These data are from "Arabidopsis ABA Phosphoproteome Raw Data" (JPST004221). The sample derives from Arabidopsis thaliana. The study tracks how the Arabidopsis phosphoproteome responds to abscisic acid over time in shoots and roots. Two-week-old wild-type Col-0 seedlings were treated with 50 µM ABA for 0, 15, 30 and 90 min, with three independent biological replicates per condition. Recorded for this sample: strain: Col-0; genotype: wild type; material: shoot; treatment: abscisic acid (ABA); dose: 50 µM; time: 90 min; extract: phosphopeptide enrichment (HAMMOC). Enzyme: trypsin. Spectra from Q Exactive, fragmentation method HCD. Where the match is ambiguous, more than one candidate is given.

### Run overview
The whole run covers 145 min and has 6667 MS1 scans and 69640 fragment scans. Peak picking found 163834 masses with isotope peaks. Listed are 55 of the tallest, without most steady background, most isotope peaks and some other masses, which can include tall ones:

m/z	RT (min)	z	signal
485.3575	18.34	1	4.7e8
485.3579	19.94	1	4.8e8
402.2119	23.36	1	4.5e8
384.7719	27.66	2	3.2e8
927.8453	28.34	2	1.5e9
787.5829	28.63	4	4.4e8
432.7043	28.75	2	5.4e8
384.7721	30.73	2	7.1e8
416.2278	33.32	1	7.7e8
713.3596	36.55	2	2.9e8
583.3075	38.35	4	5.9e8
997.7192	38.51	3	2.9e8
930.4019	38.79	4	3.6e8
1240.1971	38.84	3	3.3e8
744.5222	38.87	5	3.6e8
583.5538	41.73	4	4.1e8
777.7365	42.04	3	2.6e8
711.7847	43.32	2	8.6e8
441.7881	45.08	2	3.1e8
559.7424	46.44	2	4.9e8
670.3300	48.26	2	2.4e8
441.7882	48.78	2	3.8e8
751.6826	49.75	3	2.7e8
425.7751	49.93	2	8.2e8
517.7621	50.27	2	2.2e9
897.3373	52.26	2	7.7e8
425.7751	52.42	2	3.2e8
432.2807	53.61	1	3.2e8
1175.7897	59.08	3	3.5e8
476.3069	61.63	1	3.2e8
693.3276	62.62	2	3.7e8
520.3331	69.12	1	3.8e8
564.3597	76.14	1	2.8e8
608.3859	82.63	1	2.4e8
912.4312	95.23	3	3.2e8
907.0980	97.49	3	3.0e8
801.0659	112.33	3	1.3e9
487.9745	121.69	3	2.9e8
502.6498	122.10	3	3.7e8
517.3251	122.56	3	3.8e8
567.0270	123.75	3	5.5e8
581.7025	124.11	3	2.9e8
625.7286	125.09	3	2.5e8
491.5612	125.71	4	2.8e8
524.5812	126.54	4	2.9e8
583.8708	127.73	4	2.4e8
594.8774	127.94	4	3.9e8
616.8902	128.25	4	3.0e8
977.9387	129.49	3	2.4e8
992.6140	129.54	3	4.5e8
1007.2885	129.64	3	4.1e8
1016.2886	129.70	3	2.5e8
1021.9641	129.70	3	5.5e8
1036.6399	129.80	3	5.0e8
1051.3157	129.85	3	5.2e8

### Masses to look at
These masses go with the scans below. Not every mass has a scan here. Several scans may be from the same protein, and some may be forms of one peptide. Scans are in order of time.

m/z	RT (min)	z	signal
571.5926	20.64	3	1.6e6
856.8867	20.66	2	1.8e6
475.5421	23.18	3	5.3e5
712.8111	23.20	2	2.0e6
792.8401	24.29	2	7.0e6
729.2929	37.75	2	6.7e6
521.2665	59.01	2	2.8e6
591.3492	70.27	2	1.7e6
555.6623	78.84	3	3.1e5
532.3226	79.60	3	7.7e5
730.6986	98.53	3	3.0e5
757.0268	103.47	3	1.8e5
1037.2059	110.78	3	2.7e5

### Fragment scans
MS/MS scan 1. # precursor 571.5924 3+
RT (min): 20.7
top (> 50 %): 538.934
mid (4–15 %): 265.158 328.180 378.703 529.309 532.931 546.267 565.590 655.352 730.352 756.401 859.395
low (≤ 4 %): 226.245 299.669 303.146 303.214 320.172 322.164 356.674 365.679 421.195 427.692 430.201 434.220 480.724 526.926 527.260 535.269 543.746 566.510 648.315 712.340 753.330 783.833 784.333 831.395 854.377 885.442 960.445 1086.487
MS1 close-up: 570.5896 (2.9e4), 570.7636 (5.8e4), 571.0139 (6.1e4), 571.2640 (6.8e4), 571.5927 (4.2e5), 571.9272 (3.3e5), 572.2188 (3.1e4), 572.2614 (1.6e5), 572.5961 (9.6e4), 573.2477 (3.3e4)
What each peak is: 265.158 (y4^2), 299.669 (y5-H3PO4^2), 303.146 (b2-NH3), 303.214 (y2), 320.172 (b2), 322.164 (b5^2), 328.180 (y6-H3PO4^2), 356.674 (b6-H2O^2), 365.679 (b6^2), 378.703 (y7-H3PO4^2), 421.195 (b7-H2O^2), 427.692 (y7^2), 430.201 (b7^2), 480.724 (b8^2), 529.309 (y4), 535.269 (y10-H3PO4^2), 538.934 (prec-H3PO4^3), 543.746 (b10-H3PO4^2), 546.267 (b4), 565.590 (prec-H2O^3), 648.315 (y12-H3PO4^2), 655.352 (y6-H3PO4), 712.340 (b6-H2O), 730.352 (b6), 753.330 (y6), 756.401 (y7-H3PO4), 783.833 (b13^2), 784.333 (b13^2 13C), 831.395 (a7), 854.377 (y7), 859.395 (b7), 885.442 (y8-H3PO4), 960.445 (b8), 1086.487 (b10-H3PO4)
Candidates:
#1 YRPEPSETGS[+79.9663]PERK (99%)
Protein: Protein PHOSPHATE STARVATION RESPONSE 1 (PHR1, Q94CL7)

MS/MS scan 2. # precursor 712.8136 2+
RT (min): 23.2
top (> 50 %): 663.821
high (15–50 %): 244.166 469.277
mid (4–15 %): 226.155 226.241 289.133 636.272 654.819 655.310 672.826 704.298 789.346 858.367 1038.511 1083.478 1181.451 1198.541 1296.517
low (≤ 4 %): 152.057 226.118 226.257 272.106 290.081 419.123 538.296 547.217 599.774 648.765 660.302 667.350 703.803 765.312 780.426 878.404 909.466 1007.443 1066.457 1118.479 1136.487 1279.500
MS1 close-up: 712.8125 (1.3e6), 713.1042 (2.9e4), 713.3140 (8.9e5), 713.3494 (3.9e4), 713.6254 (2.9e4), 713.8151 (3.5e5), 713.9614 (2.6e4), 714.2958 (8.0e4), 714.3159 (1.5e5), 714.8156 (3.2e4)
What each peak is: 226.118 (int PQ), 226.155 (y2-H2O), 244.166 (y2), 272.106 (b2-NH3), 289.133 (b2), 290.081 (int C[+57.0215]E), 419.123 (int C[+57.0215]EE), 469.277 (y4), 538.296 (y5-H3PO4), 547.217 (b4), 599.774 (y10-H3PO4^2), 636.272 (y5), 648.765 (y10^2), 660.302 (b5), 663.821 (prec-H3PO4^2), 703.803 (prec-H2O^2), 704.298 (prec-NH3^2), 765.312 (y6), 780.426 (y7-H3PO4), 789.346 (b6), 858.367 (b7-H3PO4), 878.404 (y7), 909.466 (y8-H3PO4), 1007.443 (y8), 1038.511 (y9-H3PO4), 1083.478 (b9-H3PO4), 1118.479 (y9-H2O), 1136.487 (y9), 1181.451 (b9), 1198.541 (y10-H3PO4), 1279.500 (y10-NH3), 1296.517 (y10)
Candidates:
#1 KC[+57.0215]EELES[+79.9663]PQPK (99%)
Protein: Protein PHOSPHATE STARVATION RESPONSE 1 (PHR1, Q94CL7)

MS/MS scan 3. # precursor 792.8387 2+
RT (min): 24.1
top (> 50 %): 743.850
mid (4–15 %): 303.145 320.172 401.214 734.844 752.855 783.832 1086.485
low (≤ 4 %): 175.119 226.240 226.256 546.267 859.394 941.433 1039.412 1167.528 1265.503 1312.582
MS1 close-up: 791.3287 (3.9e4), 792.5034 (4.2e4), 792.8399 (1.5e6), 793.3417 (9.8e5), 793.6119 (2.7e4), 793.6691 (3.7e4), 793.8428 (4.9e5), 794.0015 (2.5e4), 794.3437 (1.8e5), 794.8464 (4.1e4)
Compared with scan 1, the neutral mass is about 128.09 Da lighter. Recurring here: that scan's b2, b4 and b7. Shifted by that mass: scan 1's y2 to 175.119 (y1 here), y4 to 401.214 (y3 here).
What each peak is: 175.119 (y1), 303.145 (b2-NH3), 320.172 (b2), 401.214 (y3), 546.267 (b4), 743.850 (prec-H3PO4^2), 783.832 (prec-H2O^2), 859.394 (b7), 941.433 (y9-H3PO4), 1039.412 (y9), 1086.485 (b10-H3PO4), 1167.528 (y11-H3PO4), 1265.503 (y11), 1312.582 (b12-H3PO4)
Candidates:
#1 YRPEPSETGS[+79.9663]PER (80%)
#2 YRPEPSET[+79.9663]GSPER (10%)
Protein: Protein PHOSPHATE STARVATION RESPONSE 1 (PHR1, Q94CL7)

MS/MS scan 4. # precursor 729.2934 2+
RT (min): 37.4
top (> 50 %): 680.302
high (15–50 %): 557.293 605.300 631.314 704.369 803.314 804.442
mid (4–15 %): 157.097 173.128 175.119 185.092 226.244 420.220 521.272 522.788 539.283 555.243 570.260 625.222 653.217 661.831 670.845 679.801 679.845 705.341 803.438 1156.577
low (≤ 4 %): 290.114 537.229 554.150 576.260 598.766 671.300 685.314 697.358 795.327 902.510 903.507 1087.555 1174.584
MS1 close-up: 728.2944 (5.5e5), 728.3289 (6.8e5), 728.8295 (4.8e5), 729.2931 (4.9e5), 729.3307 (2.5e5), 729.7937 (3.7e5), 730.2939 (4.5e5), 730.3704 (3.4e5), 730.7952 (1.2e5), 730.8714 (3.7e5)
What each peak is: 157.097 (int PS-CO), 185.092 (int PS), 290.114 (b3-H3PO4), 539.283 (y5-H2O), 557.293 (y5), 570.260 (y10-H3PO4^2), 598.766 (y11-H3PO4^2), 680.302 (prec-H3PO4^2), 697.358 (y7-H3PO4), 795.327 (y7), 803.314 (b7-H3PO4)
Candidates:
#1 YGS[+79.9663]FKGT[+79.9663]PPSEK (90%)
Protein: Exocyst subunit Exo70 family protein (At4g31540, A0A654FUL8)

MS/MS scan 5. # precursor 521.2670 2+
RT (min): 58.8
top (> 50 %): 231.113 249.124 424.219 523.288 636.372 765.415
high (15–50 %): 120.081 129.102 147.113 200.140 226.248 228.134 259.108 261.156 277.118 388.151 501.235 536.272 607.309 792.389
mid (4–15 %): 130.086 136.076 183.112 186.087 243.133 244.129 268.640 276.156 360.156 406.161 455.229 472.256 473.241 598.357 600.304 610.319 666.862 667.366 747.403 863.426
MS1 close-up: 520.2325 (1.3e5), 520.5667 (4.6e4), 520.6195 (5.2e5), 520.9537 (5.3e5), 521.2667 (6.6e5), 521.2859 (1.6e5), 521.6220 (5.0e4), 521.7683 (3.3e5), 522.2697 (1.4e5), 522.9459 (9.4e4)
What each peak is: 120.081 (F immonium), 129.102 (y1-H2O), 130.086 (y1-NH3), 136.076 (Y immonium), 147.113 (y1), 243.133 (int EL), 244.129 (y2-NH3), 249.124 (a2), 259.108 (b2-H2O), 261.156 (y2), 277.118 (b2), 388.151 (b3-H2O), 406.161 (b3), 424.219 (y3), 501.235 (b4-H2O), 523.288 (y4), 600.304 (b5-H2O), 636.372 (y5), 747.403 (y6-H2O), 765.415 (y6)
Candidates:
#1 EFELVYNK (99%)
Protein: ATP synthase subunit delta, chloroplastic (ATPD, Q9SSS9)
Likely co-fragmented peptide: NLIKEVAGQAPYEK (3+, m/z 520.62): 228.134 (b2), 276.156 (y2), 536.272 (y4), 598.357 (b5), 607.309 (y5), 792.389 (y7), 863.426 (y8)

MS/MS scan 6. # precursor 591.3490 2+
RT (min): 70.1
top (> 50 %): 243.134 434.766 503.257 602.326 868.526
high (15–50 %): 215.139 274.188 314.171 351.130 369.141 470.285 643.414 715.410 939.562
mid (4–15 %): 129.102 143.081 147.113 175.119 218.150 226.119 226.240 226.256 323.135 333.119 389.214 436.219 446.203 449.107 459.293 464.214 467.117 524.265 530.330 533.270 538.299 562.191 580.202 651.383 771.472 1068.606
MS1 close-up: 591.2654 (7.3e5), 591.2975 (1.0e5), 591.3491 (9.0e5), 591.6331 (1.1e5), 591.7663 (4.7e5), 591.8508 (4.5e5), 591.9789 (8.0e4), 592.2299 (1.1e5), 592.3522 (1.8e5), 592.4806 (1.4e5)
What each peak is: 129.102 (y1-H2O), 147.113 (y1), 215.139 (a2), 218.150 (y2), 226.119 (int PQ), 243.134 (b2), 314.171 (b3), 434.766 (y8^2), 459.293 (y4), 470.285 (y9^2), 530.330 (y5), 538.299 (int PQLAQ), 643.414 (y6), 651.383 (int PQLAQI), 771.472 (y7), 868.526 (y8), 939.562 (y9), 1068.606 (y10)
Candidates:
#1 LEAPQLAQIAK (99%)
Protein: ATP synthase subunit delta, chloroplastic (ATPD, Q9SSS9)

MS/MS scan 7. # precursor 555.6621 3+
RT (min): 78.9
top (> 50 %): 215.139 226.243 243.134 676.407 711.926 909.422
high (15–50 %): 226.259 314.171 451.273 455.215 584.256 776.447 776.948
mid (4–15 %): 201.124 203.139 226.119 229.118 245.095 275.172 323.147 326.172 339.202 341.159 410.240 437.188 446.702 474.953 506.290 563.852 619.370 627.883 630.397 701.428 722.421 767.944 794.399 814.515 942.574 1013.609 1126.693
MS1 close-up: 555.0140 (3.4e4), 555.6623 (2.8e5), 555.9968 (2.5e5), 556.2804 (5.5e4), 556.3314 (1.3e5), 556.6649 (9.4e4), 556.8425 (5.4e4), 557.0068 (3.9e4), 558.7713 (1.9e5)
Compared with scan 6, the neutral mass is about 483.28 Da heavier. Shared peaks include scan 6's b2 and b3. Shifted by that mass: scan 6's y1 to 630.397 (y5 here), y2 to 701.428 (y6 here), y4 to 942.574 (y8 here), y5 to 1013.609 (y9 here), y6 to 1126.693 (y10 here).
What each peak is: 215.139 (a2), 226.119 (int PQ), 243.134 (b2), 275.172 (y2), 314.171 (b3), 339.202 (int PQL), 410.240 (int APQL), 451.273 (y12^3), 474.953 (y13^3), 563.852 (y10^2), 619.370 (y11-NH3^2), 627.883 (y11^2), 630.397 (y5), 676.407 (y12^2), 701.428 (y6), 711.926 (y13^2), 776.447 (y14^2), 776.948 (y14^2 13C), 814.515 (y7), 942.574 (y8), 1013.609 (y9), 1126.693 (y10)
Candidates:
#1 LEAPQLAQIAKQVQK (99%)
Protein: ATP synthase subunit delta, chloroplastic (ATPD, Q9SSS9)

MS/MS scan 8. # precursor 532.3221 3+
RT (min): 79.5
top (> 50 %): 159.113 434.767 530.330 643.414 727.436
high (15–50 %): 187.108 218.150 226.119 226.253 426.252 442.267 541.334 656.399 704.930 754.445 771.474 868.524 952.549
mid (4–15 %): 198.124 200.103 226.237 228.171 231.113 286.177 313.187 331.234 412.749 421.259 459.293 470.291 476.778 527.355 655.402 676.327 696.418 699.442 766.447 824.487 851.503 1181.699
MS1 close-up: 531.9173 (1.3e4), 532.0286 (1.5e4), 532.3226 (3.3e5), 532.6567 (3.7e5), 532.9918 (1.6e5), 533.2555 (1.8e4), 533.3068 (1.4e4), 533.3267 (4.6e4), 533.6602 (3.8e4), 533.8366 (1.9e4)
Relative to scan 6, this peptide measures about 413.26 Da heavier. Shared peaks include scan 6's y2, y4, y5, y6, y7, y8 and y8^2. Shifted by that mass: that scan's b2 to 656.399 (b6 here), b3 to 727.436 (b7 here).
What each peak is: 159.113 (a2), 187.108 (b2), 198.124 (int PQ-CO), 200.103 (int AQ), 218.150 (y2), 226.119 (int PQ), 228.171 (int VK), 286.177 (b3), 313.187 (int QLA), 331.234 (y3), 412.749 (b8^2), 426.252 (y8-NH3^2), 434.767 (y8^2), 442.267 (y4-NH3), 459.293 (y4), 470.291 (y13^3), 476.778 (b9^2), 527.355 (b5), 530.330 (y5), 643.414 (y6), 655.402 (y12^2), 656.399 (b6), 696.418 (y13-NH3^2), 699.442 (a7), 704.930 (y13^2), 727.436 (b7), 754.445 (y7-NH3), 771.474 (y7), 824.487 (b8), 851.503 (y8-NH3), 868.524 (y8), 952.549 (b9), 1181.699 (y11)
Candidates:
#1 SVVKLEAPQLAQIAK (99%)
Protein: ATP synthase subunit delta, chloroplastic (ATPD, Q9SSS9)

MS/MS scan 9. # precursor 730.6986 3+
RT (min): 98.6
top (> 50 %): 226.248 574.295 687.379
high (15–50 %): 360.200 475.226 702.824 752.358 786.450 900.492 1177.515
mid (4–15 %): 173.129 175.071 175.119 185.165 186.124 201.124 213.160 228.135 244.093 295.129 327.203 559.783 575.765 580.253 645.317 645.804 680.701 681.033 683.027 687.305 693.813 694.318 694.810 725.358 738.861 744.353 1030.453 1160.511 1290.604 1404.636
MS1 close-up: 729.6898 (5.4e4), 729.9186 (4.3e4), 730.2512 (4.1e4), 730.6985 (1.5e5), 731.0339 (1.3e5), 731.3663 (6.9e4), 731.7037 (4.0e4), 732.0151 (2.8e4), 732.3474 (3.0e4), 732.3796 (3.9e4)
What each peak is: 173.129 (int SL-CO), 175.071 (b2), 175.119 (y1), 185.165 (int VL-CO), 201.124 (int SL), 213.160 (int VL), 228.135 (int LN), 244.093 (b3-H2O), 327.203 (int LNV), 360.200 (y3), 475.226 (y4), 574.295 (y5), 580.253 (b11-H2O^2), 645.804 (b12^2), 687.379 (y6), 693.813 (b13-H2O^2), 694.318 (b13-NH3^2), 702.824 (b13^2), 752.358 (b14^2), 786.450 (y7), 900.492 (y8), 1030.453 (b10), 1177.515 (b11), 1290.604 (b12), 1404.636 (b13)
Candidates:
#1 SSSLQSHTSN[+0.9840]FLNVLVDANR (85%)
Protein: ATP synthase subunit delta, chloroplastic (ATPD, Q9SSS9)

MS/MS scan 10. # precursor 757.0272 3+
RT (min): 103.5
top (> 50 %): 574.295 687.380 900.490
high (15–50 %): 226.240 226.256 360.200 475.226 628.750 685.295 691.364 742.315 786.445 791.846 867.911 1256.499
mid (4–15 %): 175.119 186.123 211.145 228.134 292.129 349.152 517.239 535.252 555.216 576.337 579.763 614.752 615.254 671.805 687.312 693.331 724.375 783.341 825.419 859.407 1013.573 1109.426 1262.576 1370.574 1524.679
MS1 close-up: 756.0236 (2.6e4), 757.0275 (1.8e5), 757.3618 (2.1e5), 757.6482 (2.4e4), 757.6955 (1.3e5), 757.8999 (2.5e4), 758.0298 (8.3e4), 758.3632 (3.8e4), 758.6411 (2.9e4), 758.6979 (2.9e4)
What each peak is: 175.119 (y1), 228.134 (int LN), 349.152 (int SNF), 360.200 (y3), 475.226 (y4), 555.216 (b10^2), 574.295 (y5), 579.763 (b11-H3PO4^2), 628.750 (b11^2), 685.295 (b12^2), 687.380 (y6), 693.331 (b13-H3PO4^2), 742.315 (b13^2), 783.341 (b14-NH3^2), 786.445 (y7), 791.846 (b14^2), 900.490 (y8), 1013.573 (y9), 1109.426 (b10), 1256.499 (b11)
Candidates:
#1 S[+79.9663]SSLQSHTSNFLNVLVDANR (25%)
#2 SSS[+79.9663]LQSHTSNFLNVLVDANR (20%)
#3 SS[+79.9663]SLQSHTSNFLNVLVDANR (20%)
#4 SSSLQS[+79.9663]HTSNFLNVLVDANR (15%)
Protein: ATP synthase subunit delta, chloroplastic (ATPD, Q9SSS9), if the peptide is right

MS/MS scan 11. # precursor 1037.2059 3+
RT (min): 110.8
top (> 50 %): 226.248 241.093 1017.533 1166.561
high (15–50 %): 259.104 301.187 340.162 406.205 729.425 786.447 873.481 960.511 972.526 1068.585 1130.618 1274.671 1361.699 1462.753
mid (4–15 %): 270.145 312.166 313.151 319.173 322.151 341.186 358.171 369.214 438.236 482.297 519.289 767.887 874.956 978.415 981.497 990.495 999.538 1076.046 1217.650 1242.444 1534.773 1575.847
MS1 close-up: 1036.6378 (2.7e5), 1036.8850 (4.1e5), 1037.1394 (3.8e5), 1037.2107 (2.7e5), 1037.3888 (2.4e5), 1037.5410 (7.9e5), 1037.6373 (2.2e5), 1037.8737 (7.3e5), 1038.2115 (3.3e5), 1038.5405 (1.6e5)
What each peak is: 319.173 (y3), 369.214 (int PTGL), 406.205 (y4), 482.297 (int PTGLI), 519.289 (y5), 729.425 (y7), 767.887 (b14^2), 786.447 (y8), 873.481 (y9), 874.956 (b16^2), 960.511 (y10), 972.526 (y21^2), 981.497 (b19-H2O^2), 990.495 (b19^2), 1017.533 (y11), 1068.585 (b10-H3PO4), 1130.618 (y12), 1166.561 (b10), 1217.650 (y13), 1274.671 (y14), 1361.699 (y15), 1462.753 (y16), 1534.773 (b14), 1575.847 (y17)
Candidates:
#1 KFSGPLS[+79.9663]QLQPTGLITSGSLGSSGPILSGSR (50%)
#2 KFS[+79.9663]GPLSQLQPTGLITSGSLGSSGPILSGSR (45%)
Protein: Uncharacterized protein AT4g22290 (At4g22290, O49634)

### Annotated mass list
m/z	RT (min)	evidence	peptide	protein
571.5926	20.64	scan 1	YRPEPSETGS[+79.9663]PERK	PHR1
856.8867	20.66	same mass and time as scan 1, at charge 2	YRPEPSETGS[+79.9663]PERK	PHR1
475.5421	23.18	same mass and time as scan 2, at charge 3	KC[+57.0215]EELES[+79.9663]PQPK	PHR1
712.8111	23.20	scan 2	KC[+57.0215]EELES[+79.9663]PQPK	PHR1
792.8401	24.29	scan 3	YRPEPSETGS[+79.9663]PER (site uncertain)	PHR1
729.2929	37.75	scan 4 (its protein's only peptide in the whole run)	YGS[+79.9663]FKGT[+79.9663]PPSEK	Exocyst subunit Exo70 family protein (A0A654FUL8) (rests on one peptide)
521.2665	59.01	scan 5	EFELVYNK	ATPD
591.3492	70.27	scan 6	LEAPQLAQIAK	ATPD
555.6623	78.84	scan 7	LEAPQLAQIAKQVQK	ATPD
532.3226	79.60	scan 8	SVVKLEAPQLAQIAK	ATPD
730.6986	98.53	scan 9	SSSLQSHTSN[+0.9840]FLNVLVDANR	ATPD
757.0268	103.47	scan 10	S[+79.9663]SSLQSHTSNFLNVLVDANR (only a guess)	ATPD, if the peptide is right
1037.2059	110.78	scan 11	KFSGPLS[+79.9663]QLQPTGLITSGSLGSSGPILSGSR (site uncertain)	Uncharacterized protein AT4g22290 (O49634)

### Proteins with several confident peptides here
- Scans 1, 2 and 3: 3 peptides of Protein PHOSPHATE STARVATION RESPONSE 1 (PHR1, Q94CL7). These scans cover residues 282-295 and 393-403 of its 409 residues.
- Scans 5, 6, 7, 8 and 9: 5 peptides of ATP synthase subunit delta, chloroplastic (ATPD, Q9SSS9). These scans cover residues 112-131, 141-148 and 159-177 of its 234 residues. Scan 10 may belong here too.